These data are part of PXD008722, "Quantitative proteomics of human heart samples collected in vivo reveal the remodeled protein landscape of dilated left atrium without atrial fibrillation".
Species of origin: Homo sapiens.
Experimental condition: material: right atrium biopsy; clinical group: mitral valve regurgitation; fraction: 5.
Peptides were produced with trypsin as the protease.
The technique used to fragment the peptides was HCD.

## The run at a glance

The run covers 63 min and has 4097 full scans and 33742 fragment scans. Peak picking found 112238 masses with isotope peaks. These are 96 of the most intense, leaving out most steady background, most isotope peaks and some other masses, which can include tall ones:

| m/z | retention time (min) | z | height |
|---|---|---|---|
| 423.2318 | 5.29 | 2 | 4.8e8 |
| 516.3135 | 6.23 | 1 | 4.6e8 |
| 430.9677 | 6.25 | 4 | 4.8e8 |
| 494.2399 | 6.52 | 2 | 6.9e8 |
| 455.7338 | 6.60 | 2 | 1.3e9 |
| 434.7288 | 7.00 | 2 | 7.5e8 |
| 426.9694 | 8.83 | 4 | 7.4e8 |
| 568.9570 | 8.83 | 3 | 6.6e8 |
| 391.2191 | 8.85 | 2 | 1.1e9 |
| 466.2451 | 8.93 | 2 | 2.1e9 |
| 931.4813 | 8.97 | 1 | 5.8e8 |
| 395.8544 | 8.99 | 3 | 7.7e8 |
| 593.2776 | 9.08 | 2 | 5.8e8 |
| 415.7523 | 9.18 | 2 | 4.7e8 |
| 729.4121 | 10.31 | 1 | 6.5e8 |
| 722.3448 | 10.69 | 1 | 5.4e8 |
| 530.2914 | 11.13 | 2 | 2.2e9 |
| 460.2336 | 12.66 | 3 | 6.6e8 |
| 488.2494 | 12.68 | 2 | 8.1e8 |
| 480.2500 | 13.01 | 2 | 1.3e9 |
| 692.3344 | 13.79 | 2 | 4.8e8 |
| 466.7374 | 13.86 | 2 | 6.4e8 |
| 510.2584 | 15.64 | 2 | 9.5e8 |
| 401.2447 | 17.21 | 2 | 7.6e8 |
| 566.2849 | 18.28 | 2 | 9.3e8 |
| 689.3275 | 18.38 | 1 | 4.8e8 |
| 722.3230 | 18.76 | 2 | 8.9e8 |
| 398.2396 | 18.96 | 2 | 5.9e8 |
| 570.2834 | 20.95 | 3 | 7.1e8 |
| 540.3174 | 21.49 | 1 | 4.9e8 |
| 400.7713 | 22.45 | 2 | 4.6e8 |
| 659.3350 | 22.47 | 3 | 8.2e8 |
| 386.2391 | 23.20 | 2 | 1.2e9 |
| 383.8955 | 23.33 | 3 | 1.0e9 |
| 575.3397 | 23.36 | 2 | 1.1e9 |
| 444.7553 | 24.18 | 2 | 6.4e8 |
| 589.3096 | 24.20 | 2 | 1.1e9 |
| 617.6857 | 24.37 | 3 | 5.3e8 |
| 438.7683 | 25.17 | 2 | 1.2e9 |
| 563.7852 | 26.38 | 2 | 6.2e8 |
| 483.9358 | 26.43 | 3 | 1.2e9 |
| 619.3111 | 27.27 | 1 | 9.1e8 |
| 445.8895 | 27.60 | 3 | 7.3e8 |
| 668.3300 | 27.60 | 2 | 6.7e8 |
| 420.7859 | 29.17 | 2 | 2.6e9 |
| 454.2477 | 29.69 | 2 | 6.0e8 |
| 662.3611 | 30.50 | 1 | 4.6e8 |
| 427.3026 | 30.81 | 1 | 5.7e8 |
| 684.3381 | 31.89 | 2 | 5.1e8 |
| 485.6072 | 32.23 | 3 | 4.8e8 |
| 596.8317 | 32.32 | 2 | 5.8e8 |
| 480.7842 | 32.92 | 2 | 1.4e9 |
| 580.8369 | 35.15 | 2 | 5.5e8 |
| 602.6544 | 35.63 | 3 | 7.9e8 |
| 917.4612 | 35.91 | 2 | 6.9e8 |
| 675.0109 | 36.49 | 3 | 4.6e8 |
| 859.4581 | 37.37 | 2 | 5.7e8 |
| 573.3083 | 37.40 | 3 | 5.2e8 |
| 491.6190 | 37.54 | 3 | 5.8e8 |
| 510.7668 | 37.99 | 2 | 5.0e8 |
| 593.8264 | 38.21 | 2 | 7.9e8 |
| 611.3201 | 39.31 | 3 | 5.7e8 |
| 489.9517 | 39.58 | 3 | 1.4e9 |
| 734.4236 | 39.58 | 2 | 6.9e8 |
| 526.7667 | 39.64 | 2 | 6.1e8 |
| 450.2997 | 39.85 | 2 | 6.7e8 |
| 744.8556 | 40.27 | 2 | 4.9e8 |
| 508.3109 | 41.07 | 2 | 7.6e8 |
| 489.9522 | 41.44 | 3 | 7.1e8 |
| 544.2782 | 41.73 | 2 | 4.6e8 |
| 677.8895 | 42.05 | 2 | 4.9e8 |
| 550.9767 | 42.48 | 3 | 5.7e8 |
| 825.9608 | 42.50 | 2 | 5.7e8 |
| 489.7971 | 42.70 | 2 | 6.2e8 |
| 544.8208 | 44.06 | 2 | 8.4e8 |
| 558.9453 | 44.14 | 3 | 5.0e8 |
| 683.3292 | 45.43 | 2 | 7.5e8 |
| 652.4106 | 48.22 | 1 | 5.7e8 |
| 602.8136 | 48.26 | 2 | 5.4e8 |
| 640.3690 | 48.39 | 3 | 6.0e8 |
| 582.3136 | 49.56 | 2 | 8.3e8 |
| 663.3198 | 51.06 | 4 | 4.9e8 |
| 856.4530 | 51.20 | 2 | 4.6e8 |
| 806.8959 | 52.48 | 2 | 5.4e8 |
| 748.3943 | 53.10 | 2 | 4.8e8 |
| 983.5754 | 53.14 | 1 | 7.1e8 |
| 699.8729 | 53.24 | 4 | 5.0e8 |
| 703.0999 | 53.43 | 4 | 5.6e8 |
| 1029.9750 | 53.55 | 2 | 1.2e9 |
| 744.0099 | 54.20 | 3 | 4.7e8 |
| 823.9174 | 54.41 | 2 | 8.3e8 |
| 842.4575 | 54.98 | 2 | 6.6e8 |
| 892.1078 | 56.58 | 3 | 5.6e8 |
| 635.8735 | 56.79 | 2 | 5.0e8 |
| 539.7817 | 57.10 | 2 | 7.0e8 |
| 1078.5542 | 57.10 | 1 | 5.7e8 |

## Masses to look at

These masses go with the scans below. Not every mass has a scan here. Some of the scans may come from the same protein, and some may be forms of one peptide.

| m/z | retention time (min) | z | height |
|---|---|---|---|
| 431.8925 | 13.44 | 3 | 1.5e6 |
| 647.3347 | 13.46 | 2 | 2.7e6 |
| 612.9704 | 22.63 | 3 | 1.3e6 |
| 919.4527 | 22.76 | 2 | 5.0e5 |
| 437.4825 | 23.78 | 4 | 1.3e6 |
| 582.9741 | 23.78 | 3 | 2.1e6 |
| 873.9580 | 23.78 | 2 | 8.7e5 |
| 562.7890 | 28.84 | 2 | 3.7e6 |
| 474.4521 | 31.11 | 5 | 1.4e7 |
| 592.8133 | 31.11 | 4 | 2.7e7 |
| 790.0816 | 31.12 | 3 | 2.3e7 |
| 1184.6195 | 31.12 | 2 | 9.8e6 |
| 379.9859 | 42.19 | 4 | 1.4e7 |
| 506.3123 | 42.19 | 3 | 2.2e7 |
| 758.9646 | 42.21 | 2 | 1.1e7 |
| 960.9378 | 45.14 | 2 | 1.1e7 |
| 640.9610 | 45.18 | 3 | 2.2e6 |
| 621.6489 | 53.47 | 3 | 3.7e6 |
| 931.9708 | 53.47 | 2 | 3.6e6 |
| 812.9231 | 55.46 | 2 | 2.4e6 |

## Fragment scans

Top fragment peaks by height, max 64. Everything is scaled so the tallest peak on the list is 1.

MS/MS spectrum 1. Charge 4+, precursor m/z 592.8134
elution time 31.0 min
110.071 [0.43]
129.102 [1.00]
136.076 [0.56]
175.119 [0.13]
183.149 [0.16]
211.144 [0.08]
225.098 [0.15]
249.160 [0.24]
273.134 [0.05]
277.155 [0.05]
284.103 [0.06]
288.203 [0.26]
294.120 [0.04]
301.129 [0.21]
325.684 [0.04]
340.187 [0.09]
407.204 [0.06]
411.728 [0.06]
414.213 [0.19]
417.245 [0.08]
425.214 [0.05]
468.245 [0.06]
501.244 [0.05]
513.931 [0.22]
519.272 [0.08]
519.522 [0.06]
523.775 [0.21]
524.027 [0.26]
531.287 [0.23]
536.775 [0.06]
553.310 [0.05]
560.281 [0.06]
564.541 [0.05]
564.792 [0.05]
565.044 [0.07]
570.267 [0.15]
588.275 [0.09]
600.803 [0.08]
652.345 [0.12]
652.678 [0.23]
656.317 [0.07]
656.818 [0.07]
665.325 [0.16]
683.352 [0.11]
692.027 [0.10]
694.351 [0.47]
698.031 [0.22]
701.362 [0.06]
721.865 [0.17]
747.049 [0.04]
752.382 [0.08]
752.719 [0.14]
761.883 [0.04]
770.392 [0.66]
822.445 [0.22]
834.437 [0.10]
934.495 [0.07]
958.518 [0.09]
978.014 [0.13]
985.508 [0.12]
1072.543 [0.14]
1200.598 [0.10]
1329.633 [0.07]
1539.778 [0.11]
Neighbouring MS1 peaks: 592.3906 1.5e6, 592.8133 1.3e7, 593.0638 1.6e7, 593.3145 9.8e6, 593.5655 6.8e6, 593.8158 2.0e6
Ions assigned: y1+ +R at 175.12 | y2+ +L at 288.20 | y3+ +E at 417.25 | y4+ +N at 531.29 | y5+ +Y at 694.35 | y6+ +K at 822.45 | y6++ at 411.73 | y7+ +Y at 985.51 | y8+ +S at 1072.54 | y8++ at 536.78 | y9+ +Q at 1200.60 | y9++ at 600.80 | y10+ +E at 1329.63 | y10++ at 665.33 | y11++ +L at 721.87 | y12+ +P at 1539.78 | y12++ at 770.39 | y12+++ at 513.93 | y13++ +K at 834.44 | y15++ +SI at 934.50 | y16++ +S at 978.01 | y16+++ at 652.35 | y17+++ +H at 698.03 | y17++++ at 523.78 | y18+++ +Y at 752.38 | y18++++ at 564.54 | b2+ +IY at 277.16 | b3+ +H at 414.21 | b4+ +S at 501.24 | b5+ +S at 588.28 | b6+ +I at 701.36 | y10-H2O++ at 656.32 | y12-NH3++ at 761.88 | b5-H2O+ at 570.27 | b6-H2O+ at 683.35 | a2+ at 249.16 | a5+ at 560.28 | int PL-CO at 183.15 | int PL at 211.14 | int HS at 225.10 | int YH-CO at 273.13 | int YH at 301.13 | int PLE at 340.19 | int HSSI at 425.21 | int PLEQ at 468.25 | immonium H at 110.07 | immonium Y at 136.08 | y17++++ M+1 at 524.03 | y18++++ M+1 at 564.79 | y18++++ M+2 at 565.04 | y16+++ M+1 at 652.68 | y10-H2O++ M+1 at 656.82 | y18+++ M+1 at 752.72
Peptide: IYHSSIKPLEQSYKYNELR
Posterior probability: 99%
Source protein: Sarcalumenin (SRL, Q86TD4)

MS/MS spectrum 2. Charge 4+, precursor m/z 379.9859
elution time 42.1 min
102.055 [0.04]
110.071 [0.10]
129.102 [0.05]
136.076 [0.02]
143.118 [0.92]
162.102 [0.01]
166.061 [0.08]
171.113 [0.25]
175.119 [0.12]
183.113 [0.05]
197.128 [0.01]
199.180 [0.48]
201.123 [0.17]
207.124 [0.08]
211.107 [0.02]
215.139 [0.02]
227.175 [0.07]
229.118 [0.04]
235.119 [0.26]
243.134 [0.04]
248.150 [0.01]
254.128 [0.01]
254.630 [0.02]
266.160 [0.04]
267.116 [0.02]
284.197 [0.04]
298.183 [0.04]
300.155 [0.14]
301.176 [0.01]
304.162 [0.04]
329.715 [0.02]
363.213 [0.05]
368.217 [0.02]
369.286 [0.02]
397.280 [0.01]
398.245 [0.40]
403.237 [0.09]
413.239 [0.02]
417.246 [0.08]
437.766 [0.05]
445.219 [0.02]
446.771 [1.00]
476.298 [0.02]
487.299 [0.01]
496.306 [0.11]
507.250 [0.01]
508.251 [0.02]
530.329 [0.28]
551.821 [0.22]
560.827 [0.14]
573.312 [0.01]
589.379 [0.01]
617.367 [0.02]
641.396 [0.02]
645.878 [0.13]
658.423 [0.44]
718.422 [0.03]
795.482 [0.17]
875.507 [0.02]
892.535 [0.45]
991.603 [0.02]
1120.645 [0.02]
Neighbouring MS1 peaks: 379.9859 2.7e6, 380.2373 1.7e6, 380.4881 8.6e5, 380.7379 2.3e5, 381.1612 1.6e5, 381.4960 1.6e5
Ions assigned: y1+ +R at 175.12 | y2+ +E at 304.16 | y3+ +L at 417.25 | y4+ +L at 530.33 | y5+ +K at 658.42 | y5++ at 329.72 | y6+ +H at 795.48 | y6++ at 398.25 | y7+ +P at 892.54 | y7++ at 446.77 | y7+++ at 298.18 | y8+ +V at 991.60 | y8++ at 496.31 | y9+ +E at 1120.65 | y9++ at 560.83 | y10++ +I at 617.37 | y11++ +G at 645.88 | b2+ +LI at 227.18 | b3+ +G at 284.20 | b4+ +I at 397.28 | y5-NH3+ at 641.40 | y7-NH3+ at 875.51 | y7-H2O++ at 437.77 | y8-H2O++ at 487.30 | y9-H2O++ at 551.82 | a2+ at 199.18 | a4+ at 369.29 | int IG-CO at 143.12 | int IG at 171.11 | int VP at 197.13 | int EV-CO at 201.12 | int PH-CO at 207.12 | int EV-H2O at 211.11 | int IE-CO at 215.14 | int EV at 229.12 | int PH at 235.12 | int IE at 243.13 | int HK at 266.16 | int GIE at 300.16 | int PHK at 363.21 | int IGIE at 413.24 | int PHKL at 476.30 | int PHKLL at 589.38 | int PHKLLE at 718.42 | immonium E at 102.06 | immonium H at 110.07
Peptide: LIGIEVPHKLLER
Posterior probability: 99%
Source protein: Sarcalumenin (SRL, Q86TD4)

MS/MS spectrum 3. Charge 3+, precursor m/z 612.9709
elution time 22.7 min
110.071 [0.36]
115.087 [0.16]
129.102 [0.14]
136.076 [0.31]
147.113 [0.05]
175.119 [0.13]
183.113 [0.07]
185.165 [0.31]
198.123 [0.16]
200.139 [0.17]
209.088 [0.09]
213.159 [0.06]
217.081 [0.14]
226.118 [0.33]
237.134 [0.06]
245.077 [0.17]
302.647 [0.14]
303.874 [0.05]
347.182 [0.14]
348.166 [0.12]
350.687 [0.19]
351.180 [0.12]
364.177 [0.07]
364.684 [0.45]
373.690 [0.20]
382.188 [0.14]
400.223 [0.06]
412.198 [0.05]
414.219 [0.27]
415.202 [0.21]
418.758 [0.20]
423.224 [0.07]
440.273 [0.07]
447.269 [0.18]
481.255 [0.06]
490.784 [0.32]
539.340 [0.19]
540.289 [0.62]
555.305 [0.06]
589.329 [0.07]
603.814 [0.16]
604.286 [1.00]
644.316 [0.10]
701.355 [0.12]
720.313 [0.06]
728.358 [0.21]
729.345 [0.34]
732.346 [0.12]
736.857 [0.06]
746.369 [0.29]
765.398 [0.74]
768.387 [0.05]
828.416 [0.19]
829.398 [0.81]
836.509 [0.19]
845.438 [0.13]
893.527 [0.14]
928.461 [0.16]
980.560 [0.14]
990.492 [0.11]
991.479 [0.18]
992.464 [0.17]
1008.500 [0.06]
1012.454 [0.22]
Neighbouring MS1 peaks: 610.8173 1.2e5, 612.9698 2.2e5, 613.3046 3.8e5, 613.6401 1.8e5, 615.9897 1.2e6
Ions assigned: y1+ +R at 175.12 | y5+ at 604.29 | y5++ at 302.65 | y6+ +Q at 732.35 | y7+ +P at 829.40 | y7++ at 415.20 | y8+ +Y at 992.46 | y12++ at 736.86 | b6+ at 746.37 | b6++ at 373.69 | b7+ +V at 845.44 | b7++ at 423.22 | b8+ +Y at 1008.50 | y5-CH4SO+ at 540.29 | y7-CH4SO+ at 765.40 | y8-CH4SO+ at 928.46 | b3-H2O+ at 347.18 | b3-NH3+ at 348.17 | b6-H2O+ at 728.36 | b6-NH3+ at 729.35 | b6-H2O++ at 364.68 | b7-NH3+ at 828.42 | b7-H2O++ at 414.22 | b8-H2O+ at 990.49 | b8-NH3+ at 991.48 | a2+ at 200.14 | int PQ-CO at 198.12 | int PQ at 226.12 | int VH at 237.13 | int HPF at 382.19 | int VHPF at 481.26 | int PFHVY at 644.32 | immonium H at 110.07 | immonium Y at 136.08
Peptide: QVHPFHVYPQPGM[Oxidation]QR
Posterior probability: 99%
Source protein: BAG family molecular chaperone regulator 3 (BAG3, O95817)

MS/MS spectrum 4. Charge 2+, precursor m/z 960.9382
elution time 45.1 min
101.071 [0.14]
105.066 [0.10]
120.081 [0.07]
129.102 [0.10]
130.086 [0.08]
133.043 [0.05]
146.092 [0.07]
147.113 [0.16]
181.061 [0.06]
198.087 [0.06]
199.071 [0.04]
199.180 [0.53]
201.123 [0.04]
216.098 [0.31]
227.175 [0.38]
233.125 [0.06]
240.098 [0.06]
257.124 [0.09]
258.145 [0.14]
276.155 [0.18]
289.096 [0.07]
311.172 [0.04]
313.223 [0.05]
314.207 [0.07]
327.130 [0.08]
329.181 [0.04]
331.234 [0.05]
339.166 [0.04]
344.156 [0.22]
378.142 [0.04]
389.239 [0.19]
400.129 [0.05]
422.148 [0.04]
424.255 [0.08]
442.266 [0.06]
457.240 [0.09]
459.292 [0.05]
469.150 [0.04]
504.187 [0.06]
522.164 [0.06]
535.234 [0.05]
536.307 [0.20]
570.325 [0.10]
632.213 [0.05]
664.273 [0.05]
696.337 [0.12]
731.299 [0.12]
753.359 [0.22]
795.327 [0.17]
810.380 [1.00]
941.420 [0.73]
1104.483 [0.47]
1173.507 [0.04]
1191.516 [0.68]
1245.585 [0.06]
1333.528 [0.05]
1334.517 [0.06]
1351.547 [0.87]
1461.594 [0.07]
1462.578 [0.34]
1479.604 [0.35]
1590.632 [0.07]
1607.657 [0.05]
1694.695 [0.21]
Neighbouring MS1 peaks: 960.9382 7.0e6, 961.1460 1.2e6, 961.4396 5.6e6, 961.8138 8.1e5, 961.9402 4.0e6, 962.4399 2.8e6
Ions assigned: y1+ +K at 147.11 | y2+ +E at 276.16 | y3+ +L at 389.24 | y4+ +F at 536.31 | y5+ +C[Carbamidomethyl] at 696.34 | y6+ +G at 753.36 | y7+ +G at 810.38 | y8+ +M at 941.42 | y9+ +Y at 1104.48 | y10+ +S at 1191.52 | y11+ +C[Carbamidomethyl] at 1351.55 | y12+ +Q at 1479.60 | y13+ +Q at 1607.66 | y14+ +S at 1694.70 | b2+ +LL at 227.18 | b3+ +S at 314.21 | b4+ +Q at 442.27 | b5+ +Q at 570.33 | y1-H2O+ at 129.10 | y1-NH3+ at 130.09 | y2-H2O+ at 258.15 | y10-H2O+ at 1173.51 | y11-H2O+ at 1333.53 | y11-NH3+ at 1334.52 | y12-H2O+ at 1461.59 | y12-NH3+ at 1462.58 | y12-H2O++ at 731.30 | y13-NH3+ at 1590.63 | y13-H2O++ at 795.33 | b4-H2O+ at 424.26 | a2+ at 199.18 | int SQ-H2O at 198.09 | int LS at 201.12 | int SQ at 216.10 | int QQ at 257.12 | int QC[Carbamidomethyl] at 289.10 | int LSQ-H2O at 311.17 | int LSQ at 329.18 | int SQQ at 344.16 | int GGC[Carbamidomethyl]F at 422.15 | int LSQQ at 457.24 | int SQQC[Carbamidomethyl] at 504.19 | immonium Q at 101.07 | immonium F at 120.08 | immonium C(cam) at 133.04
Peptide: LLSQQC[Carbamidomethyl]SYMGGC[Carbamidomethyl]FLEK
Posterior probability: 99%
Source protein: Sarcalumenin (SRL, Q86TD4)

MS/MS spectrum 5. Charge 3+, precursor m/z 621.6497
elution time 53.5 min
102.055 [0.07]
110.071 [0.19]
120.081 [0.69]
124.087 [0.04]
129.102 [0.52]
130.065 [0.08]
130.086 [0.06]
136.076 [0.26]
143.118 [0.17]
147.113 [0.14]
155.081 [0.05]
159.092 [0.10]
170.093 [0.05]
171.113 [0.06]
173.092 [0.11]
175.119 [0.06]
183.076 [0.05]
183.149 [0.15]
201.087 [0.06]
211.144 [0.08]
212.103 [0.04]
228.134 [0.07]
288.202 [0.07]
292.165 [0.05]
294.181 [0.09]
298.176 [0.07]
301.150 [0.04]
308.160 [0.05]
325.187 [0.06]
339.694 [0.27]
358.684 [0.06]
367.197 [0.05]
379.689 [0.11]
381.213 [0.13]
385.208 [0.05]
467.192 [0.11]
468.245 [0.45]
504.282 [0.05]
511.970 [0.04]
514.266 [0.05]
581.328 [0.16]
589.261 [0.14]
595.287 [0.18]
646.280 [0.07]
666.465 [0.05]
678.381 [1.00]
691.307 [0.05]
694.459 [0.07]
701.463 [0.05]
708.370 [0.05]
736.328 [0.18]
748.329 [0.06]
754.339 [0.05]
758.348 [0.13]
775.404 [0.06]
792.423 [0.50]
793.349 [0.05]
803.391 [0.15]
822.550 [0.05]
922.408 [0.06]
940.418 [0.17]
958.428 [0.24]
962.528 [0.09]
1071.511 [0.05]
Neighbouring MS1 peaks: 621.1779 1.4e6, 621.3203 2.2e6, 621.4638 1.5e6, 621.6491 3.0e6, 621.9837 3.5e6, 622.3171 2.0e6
Ions assigned: y1+ +K at 147.11 | y2+ +F at 294.18 | y3+ +S at 381.21 | y4+ +S at 468.25 | y5+ +I at 581.33 | y6+ +P at 678.38 | y6++ at 339.69 | y7+ +N at 792.42 | y9+ +GI at 962.53 | b2+ +EA at 201.09 | b6+ at 754.34 | b8+ +FG at 958.43 | b9+ +I at 1071.51 | y1-H2O+ at 129.10 | y1-NH3+ at 130.09 | y7-NH3+ at 775.40 | b2-H2O+ at 183.08 | b5-H2O+ at 589.26 | b6-H2O+ at 736.33 | b8-H2O+ at 940.42 | a1+ at 102.06 | a2+ at 173.09 | int GI-CO at 143.12 | int GI at 171.11 | int PI-CO at 183.15 | int PI at 211.14 | int NP at 212.10 | int IN at 228.13 | int YK at 292.17 | int PIS at 298.18 | int INP at 325.19 | int PISS at 385.21 | int DFFG at 467.19 | immonium F at 120.08 | immonium Y at 136.08
Peptide: EAYKDFFGINPISSFK
Posterior probability: 99%
Source protein: Sarcalumenin (SRL, Q86TD4)

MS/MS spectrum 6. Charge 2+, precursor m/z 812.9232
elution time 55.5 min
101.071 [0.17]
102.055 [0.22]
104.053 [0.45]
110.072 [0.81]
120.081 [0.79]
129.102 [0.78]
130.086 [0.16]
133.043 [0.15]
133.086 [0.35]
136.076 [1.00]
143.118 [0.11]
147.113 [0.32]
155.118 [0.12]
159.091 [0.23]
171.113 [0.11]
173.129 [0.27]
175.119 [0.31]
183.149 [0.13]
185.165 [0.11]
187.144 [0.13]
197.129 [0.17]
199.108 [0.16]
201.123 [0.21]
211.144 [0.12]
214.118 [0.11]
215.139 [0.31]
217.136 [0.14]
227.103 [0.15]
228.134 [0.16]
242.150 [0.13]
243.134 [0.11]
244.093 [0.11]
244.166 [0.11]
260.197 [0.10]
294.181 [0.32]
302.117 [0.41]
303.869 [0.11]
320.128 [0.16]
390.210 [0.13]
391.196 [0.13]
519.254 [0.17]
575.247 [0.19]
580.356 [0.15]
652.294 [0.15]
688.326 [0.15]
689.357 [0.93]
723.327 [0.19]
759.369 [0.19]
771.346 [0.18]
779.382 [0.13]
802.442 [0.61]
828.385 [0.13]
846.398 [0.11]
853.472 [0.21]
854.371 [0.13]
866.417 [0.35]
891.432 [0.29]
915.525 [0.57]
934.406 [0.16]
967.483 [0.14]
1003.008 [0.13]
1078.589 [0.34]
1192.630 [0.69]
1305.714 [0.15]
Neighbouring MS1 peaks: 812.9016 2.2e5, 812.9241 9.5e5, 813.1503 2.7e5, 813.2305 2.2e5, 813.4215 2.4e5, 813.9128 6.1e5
Ions assigned: y1+ +R at 175.12 | y3+ +NT at 390.21 | y4+ +E at 519.25 | y6+ +GL at 689.36 | y7+ +L at 802.44 | y8+ +L at 915.53 | y9+ +Y at 1078.59 | y10+ +N at 1192.63 | y11+ +I at 1305.71 | b3+ +STM at 320.13 | b3-H2O+ at 302.12 | int INY at 391.20 | immonium E at 102.06 | immonium M at 104.05 | immonium Y at 136.08
Peptide: STMINYLLGLENTR
Posterior probability: 99%
Source protein: Sarcalumenin (SRL, Q86TD4)

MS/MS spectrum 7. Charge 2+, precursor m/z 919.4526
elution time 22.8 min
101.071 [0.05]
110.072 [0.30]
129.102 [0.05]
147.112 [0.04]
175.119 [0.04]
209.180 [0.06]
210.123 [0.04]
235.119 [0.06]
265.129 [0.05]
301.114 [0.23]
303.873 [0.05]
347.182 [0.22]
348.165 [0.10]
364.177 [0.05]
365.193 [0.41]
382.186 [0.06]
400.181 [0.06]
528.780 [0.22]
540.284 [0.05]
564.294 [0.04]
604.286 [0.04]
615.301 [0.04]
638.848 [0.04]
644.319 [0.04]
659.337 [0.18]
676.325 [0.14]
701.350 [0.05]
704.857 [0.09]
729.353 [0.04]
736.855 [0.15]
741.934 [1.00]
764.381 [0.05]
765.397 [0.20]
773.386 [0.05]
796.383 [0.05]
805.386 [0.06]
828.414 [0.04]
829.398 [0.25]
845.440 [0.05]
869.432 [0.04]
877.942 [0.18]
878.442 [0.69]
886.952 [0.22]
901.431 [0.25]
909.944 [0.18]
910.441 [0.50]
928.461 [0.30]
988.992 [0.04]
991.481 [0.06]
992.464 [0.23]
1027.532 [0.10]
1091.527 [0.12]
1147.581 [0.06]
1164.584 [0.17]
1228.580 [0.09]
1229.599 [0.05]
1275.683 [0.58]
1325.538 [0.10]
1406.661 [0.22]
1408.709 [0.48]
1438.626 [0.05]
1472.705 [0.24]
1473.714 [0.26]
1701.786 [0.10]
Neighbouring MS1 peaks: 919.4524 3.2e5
Ions assigned: y1+ +R at 175.12 | y5+ at 604.29 | y7+ +PQ at 829.40 | y8+ +Y at 992.46 | y9+ +V at 1091.53 | y10+ +H at 1228.58 | y12+ +PF at 1472.71 | y12++ at 736.86 | y13++ +H at 805.39 | b3+ +QVH at 365.19 | b7+ at 845.44 | y5-CH4SO+ at 540.28 | y7-CH4SO+ at 765.40 | y8-CH4SO+ at 928.46 | y9-CH4SO+ at 1027.53 | y10-CH4SO+ at 1164.58 | y12-CH4SO+ at 1408.71 | y12-CH4SO++ at 704.86 | y13-CH4SO++ at 773.39 | b2-H2O+ at 210.12 | b3-H2O+ at 347.18 | b3-NH3+ at 348.17 | b6-NH3+ at 729.35 | b7-NH3+ at 828.41 | b8-NH3+ at 991.48 | a1+ at 101.07 | parent-CH4SO++ at 886.95 | parent-H2O++ at 909.94 | parent-NH3++ at 910.44 | int HPF at 382.19 | int PFHVY at 644.32 | immonium H at 110.07 | y12+ M+1 at 1473.71
Peptide: QVHPFHVYPQPGM[Oxidation]QR as its M+1 isotope
Posterior probability: 75%
Runners-up: QVHPFHVYPQP[Oxidation]GMQR as its M+1 isotope (20%)
Source protein: BAG family molecular chaperone regulator 3 (BAG3, O95817)

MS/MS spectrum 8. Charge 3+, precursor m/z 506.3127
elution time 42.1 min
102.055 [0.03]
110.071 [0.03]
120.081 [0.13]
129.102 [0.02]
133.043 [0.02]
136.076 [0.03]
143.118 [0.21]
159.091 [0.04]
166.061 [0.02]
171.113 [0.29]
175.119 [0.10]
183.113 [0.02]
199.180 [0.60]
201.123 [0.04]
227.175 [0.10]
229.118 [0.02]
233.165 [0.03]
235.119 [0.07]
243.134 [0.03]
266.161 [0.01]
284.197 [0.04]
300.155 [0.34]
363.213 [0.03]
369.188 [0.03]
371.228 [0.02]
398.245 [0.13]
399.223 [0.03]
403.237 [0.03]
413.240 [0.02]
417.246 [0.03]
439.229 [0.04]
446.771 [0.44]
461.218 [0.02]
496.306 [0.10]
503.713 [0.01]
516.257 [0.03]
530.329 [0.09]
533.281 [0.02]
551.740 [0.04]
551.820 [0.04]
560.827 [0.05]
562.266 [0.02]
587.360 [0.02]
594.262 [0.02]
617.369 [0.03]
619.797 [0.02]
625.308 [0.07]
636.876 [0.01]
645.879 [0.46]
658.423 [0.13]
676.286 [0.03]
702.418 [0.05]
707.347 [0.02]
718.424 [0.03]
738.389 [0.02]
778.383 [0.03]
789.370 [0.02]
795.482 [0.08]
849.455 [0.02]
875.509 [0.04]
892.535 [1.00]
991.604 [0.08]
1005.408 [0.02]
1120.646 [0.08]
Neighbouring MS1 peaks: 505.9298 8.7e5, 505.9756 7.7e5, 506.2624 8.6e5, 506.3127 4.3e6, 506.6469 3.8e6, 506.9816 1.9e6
The same neutral mass as scan 2, at another charge and at about the same time. The peaks in common include scan 2's y7+, y7++, y8+, y8++, y9+, y9++, y10++ and y11++.
Ions assigned: y1+ +R at 175.12 | y3+ +LE at 417.25 | y4+ +L at 530.33 | y5+ +K at 658.42 | y6+ +H at 795.48 | y6++ at 398.25 | y7+ +P at 892.54 | y7++ at 446.77 | y8+ +V at 991.60 | y8++ at 496.31 | y9+ +E at 1120.65 | y9++ at 560.83 | y10++ +I at 617.37 | y11++ +G at 645.88 | y12++ +I at 702.42 | b2+ +LI at 227.18 | b3+ +G at 284.20 | y7-NH3+ at 875.51 | y9-H2O++ at 551.82 | y11-H2O++ at 636.88 | a2+ at 199.18 | int IG-CO at 143.12 | int IG at 171.11 | int EV-CO at 201.12 | int EV at 229.12 | int PH at 235.12 | int IE at 243.13 | int HK at 266.16 | int GIE at 300.16 | int PHK at 363.21 | int GIEV at 399.22 | int IGIE at 413.24 | int PHKLLE at 718.42 | immonium E at 102.06 | immonium H at 110.07
Peptide: LIGIEVPHKLLER
Posterior probability: 99%
Source protein: Sarcalumenin (SRL, Q86TD4)

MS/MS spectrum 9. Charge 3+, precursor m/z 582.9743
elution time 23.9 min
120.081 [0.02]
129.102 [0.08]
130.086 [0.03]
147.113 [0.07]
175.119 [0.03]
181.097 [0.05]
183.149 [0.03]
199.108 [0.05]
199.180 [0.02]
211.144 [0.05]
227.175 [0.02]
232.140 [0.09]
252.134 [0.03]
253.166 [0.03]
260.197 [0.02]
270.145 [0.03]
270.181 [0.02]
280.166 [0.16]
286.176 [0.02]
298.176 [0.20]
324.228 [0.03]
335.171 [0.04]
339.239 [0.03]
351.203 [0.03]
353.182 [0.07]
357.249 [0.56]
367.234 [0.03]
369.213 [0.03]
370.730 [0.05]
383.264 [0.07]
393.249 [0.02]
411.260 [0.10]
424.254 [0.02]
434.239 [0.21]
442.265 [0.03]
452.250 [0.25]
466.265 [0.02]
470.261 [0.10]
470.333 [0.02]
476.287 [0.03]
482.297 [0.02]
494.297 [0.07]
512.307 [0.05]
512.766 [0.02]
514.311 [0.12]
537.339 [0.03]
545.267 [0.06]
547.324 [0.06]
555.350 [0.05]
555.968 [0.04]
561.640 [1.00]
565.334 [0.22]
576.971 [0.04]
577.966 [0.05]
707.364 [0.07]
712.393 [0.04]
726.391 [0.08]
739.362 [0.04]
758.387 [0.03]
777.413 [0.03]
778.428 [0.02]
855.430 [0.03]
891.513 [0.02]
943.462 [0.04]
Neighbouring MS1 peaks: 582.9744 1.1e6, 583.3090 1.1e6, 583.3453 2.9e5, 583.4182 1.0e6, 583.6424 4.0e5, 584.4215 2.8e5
Ions assigned: y1+ +R at 175.12 | y2+ +G at 232.14 | y3++ +E at 181.10 | y5+ +PS at 545.27 | y13++ at 739.36 | b6++ at 370.73 | b13++ at 758.39 | y9-CH4SO+ at 943.46 | y13-CH4SO++ at 707.36 | b2-NH3+ at 253.17 | b8-NH3+ at 891.51 | parent-CH4SO+++ at 561.64 | parent-H2O+++ at 576.97 | immonium F at 120.08
Peptide: LRLSNRPAFM[Oxidation]PSEGR
Posterior probability: 90%
Source protein: Alpha-actinin-1 (ACTN1, P12814)

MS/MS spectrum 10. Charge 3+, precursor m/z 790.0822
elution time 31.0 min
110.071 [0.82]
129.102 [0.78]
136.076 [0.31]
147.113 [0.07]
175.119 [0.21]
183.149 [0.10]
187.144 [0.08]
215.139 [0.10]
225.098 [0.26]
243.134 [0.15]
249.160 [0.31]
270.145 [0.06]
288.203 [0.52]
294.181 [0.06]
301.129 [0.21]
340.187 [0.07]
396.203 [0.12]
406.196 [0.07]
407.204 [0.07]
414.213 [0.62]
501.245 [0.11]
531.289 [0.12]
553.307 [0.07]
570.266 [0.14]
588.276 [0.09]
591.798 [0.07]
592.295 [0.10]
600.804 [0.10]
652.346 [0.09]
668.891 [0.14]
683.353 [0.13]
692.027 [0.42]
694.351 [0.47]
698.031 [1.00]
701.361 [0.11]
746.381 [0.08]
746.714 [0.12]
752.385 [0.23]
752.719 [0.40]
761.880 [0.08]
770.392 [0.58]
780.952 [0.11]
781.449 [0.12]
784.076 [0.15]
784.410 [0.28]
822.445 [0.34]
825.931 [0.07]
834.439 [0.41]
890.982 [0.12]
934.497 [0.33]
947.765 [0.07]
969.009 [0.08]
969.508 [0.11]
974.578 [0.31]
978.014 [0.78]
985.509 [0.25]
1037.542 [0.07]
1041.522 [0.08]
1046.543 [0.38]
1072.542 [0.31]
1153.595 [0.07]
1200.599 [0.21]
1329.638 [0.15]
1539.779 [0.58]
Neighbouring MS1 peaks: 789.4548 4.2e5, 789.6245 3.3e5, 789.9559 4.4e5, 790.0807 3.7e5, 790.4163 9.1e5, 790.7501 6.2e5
The same neutral mass as scan 1, in a different charge state and at about the same time. Shared peaks include that scan's y12+, y12++, y13++, y15++, y16++, y16+++, y17+++ and y18+++.
Ions assigned: y1+ +R at 175.12 | y2+ +L at 288.20 | y4+ +NE at 531.29 | y5+ +Y at 694.35 | y6+ +K at 822.45 | y7+ +Y at 985.51 | y8+ +S at 1072.54 | y9+ +Q at 1200.60 | y9++ at 600.80 | y10+ +E at 1329.64 | y12+ +PL at 1539.78 | y12++ at 770.39 | y13++ +K at 834.44 | y14++ +I at 890.98 | y15++ +S at 934.50 | y16++ +S at 978.01 | y16+++ at 652.35 | y17++ +H at 1046.54 | y17+++ at 698.03 | y18+++ +Y at 752.39 | b3+ +IYH at 414.21 | b4+ +S at 501.25 | b5+ +S at 588.28 | b6+ +I at 701.36 | y9-H2O++ at 591.80 | y9-NH3++ at 592.30 | y12-NH3++ at 761.88 | y13-NH3++ at 825.93 | y16-H2O++ at 969.01 | y16-NH3++ at 969.51 | y17-H2O++ at 1037.54 | b3-H2O+ at 396.20 | b5-H2O+ at 570.27 | b6-H2O+ at 683.35 | a2+ at 249.16 | parent-H2O+++ at 784.08 | parent-NH3+++ at 784.41 | int LE-CO at 215.14 | int HS at 225.10 | int LE at 243.13 | int YH at 301.13 | int PLE at 340.19 | immonium H at 110.07 | immonium Y at 136.08 | y18+++ M+1 at 752.72
Peptide: IYHSSIKPLEQSYKYNELR
Posterior probability: 99%
Source protein: Sarcalumenin (SRL, Q86TD4)

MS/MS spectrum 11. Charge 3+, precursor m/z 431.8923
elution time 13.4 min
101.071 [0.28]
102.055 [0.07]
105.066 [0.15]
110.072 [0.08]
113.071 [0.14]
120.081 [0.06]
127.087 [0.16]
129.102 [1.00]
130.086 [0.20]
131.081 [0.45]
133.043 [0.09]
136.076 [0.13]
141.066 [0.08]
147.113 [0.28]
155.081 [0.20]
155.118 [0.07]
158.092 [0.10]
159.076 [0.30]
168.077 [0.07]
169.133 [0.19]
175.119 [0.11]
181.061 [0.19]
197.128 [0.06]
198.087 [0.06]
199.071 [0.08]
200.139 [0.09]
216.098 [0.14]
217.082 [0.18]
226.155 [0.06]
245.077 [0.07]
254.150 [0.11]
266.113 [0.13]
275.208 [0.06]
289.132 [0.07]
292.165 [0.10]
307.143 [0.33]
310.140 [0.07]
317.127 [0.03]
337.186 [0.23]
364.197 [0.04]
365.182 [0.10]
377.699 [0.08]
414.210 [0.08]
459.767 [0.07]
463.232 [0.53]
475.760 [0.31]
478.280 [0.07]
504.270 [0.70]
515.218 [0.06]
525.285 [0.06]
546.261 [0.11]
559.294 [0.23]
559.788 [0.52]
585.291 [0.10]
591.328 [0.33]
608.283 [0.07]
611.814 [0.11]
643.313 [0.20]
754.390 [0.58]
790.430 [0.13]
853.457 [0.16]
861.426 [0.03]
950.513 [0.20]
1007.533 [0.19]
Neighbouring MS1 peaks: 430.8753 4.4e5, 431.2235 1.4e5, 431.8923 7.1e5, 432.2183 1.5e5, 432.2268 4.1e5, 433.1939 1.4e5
Ions assigned: y1+ +K at 147.11 | y2+ +C[Carbamidomethyl] at 307.14 | y4+ +GV at 463.23 | y5+ +K at 591.33 | y6+ +Y at 754.39 | y6++ at 377.70 | y7+ +V at 853.46 | y8+ +P at 950.51 | y8++ at 475.76 | y9+ +G at 1007.53 | y9++ at 504.27 | y11++ +SQ at 611.81 | b2+ +AS at 159.08 | y1-H2O+ at 129.10 | y1-NH3+ at 130.09 | y2-H2O+ at 289.13 | y10-NH3++ at 559.79 | b2-H2O+ at 141.07 | a2+ at 131.08 | int GP-CO at 127.09 | int GP at 155.08 | int PV-CO at 169.13 | int PV at 197.13 | int SQ-H2O at 198.09 | int SQ at 216.10 | int GPV at 254.15 | int YK at 292.17 | int GVC[Carbamidomethyl] at 317.13 | immonium Q at 101.07 | immonium C(cam) at 133.04 | immonium Y at 136.08
Peptide: ASQGPVYKGVC[Carbamidomethyl]K
Posterior probability: 99%
Source protein: Calcium-regulated heat-stable protein 1 (CARHSP1, Q9Y2V2)

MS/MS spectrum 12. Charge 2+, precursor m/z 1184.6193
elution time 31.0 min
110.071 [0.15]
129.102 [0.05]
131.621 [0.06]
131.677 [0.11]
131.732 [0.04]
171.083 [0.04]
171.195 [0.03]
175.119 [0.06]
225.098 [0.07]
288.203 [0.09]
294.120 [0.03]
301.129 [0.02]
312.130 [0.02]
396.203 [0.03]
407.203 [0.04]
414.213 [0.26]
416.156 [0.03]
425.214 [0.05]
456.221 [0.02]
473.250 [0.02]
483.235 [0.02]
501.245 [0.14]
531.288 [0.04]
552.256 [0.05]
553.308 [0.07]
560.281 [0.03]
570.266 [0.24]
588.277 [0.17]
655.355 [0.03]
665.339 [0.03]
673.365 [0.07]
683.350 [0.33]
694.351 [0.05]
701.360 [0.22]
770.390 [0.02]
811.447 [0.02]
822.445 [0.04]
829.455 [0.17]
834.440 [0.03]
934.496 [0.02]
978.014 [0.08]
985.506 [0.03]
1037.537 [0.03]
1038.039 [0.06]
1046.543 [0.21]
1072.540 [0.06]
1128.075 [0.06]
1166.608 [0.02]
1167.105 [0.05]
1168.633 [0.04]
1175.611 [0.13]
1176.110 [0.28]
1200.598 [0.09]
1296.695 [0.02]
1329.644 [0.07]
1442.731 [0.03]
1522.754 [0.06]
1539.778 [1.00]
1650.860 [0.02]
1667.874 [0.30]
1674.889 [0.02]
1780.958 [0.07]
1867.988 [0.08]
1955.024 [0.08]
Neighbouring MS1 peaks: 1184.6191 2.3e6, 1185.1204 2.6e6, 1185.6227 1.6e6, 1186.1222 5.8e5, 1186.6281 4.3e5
Same neutral mass as scan 1, in a different charge state and at about the same time. The peaks in common include that scan's y8+, y9+, y10+, y12+, y12++, y13++, y15++ and y16++.
Ions assigned: y1+ +R at 175.12 | y2+ +L at 288.20 | y4+ +NE at 531.29 | y5+ +Y at 694.35 | y6+ +K at 822.45 | y7+ +Y at 985.51 | y8+ +S at 1072.54 | y9+ +Q at 1200.60 | y10+ +E at 1329.64 | y11+ +L at 1442.73 | y12+ +P at 1539.78 | y12++ at 770.39 | y13+ +K at 1667.87 | y13++ at 834.44 | y14+ +I at 1780.96 | y15+ +S at 1867.99 | y15++ at 934.50 | y16+ +S at 1955.02 | y16++ at 978.01 | y17++ +H at 1046.54 | y18++ +Y at 1128.08 | b3+ +IYH at 414.21 | b4+ +S at 501.25 | b5+ +S at 588.28 | b6+ +I at 701.36 | b7+ +K at 829.46 | b10+ +PLE at 1168.63 | b11+ +Q at 1296.70 | b14+ +SYK at 1674.89 | y12-NH3+ at 1522.75 | y13-NH3+ at 1650.86 | y17-H2O++ at 1037.54 | y17-NH3++ at 1038.04 | b3-H2O+ at 396.20 | b4-H2O+ at 483.24 | b5-H2O+ at 570.27 | b6-H2O+ at 683.35 | b7-H2O+ at 811.45 | a4+ at 473.25 | a5+ at 560.28 | a6+ at 673.37 | parent-H2O++ at 1175.61 | parent-NH3++ at 1176.11 | int HS at 225.10 | int HSS-H2O at 294.12 | int YH at 301.13 | int HSS at 312.13 | int HSSI at 425.21 | immonium H at 110.07
Peptide: IYHSSIKPLEQSYKYNELR
Posterior probability: 99%
Source protein: Sarcalumenin (SRL, Q86TD4)

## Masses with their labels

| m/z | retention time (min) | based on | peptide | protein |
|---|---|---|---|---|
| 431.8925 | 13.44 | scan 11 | ASQGPVYKGVC[Carbamidomethyl]K | CARHSP1 |
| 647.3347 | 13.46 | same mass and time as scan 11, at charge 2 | ASQGPVYKGVC[Carbamidomethyl]K | CARHSP1 |
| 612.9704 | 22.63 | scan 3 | QVHPFHVYPQPGM[Oxidation]QR | BAG3 |
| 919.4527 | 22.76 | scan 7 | QVHPFHVYPQPGM[Oxidation]QR as its M+1 isotope (site uncertain) | BAG3 |
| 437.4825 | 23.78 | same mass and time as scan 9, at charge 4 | LRLSNRPAFM[Oxidation]PSEGR | ACTN1 |
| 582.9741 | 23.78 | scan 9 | LRLSNRPAFM[Oxidation]PSEGR | ACTN1 |
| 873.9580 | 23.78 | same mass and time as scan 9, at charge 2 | LRLSNRPAFM[Oxidation]PSEGR | ACTN1 |
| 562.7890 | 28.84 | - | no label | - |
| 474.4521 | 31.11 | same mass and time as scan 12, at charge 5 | IYHSSIKPLEQSYKYNELR | SRL |
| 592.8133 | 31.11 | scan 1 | IYHSSIKPLEQSYKYNELR | SRL |
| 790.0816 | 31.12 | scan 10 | IYHSSIKPLEQSYKYNELR | SRL |
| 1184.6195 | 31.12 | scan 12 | IYHSSIKPLEQSYKYNELR | SRL |
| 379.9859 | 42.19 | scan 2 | LIGIEVPHKLLER | SRL |
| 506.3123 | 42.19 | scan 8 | LIGIEVPHKLLER | SRL |
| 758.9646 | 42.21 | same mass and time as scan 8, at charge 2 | LIGIEVPHKLLER | SRL |
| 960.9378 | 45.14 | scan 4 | LLSQQC[Carbamidomethyl]SYMGGC[Carbamidomethyl]FLEK | SRL |
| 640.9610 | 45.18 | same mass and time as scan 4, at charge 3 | LLSQQC[Carbamidomethyl]SYMGGC[Carbamidomethyl]FLEK | SRL |
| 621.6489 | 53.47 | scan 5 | EAYKDFFGINPISSFK | SRL |
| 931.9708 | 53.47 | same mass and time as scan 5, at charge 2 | EAYKDFFGINPISSFK | SRL |
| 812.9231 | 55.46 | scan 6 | STMINYLLGLENTR | SRL |

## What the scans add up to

- Scans 1, 2, 4, 5, 6, 8, 10 and 12: 5 peptides of Sarcalumenin (SRL, Q86TD4). These scans cover residues 63-81, 107-120, 173-185 and 399-430 of its 473 residues.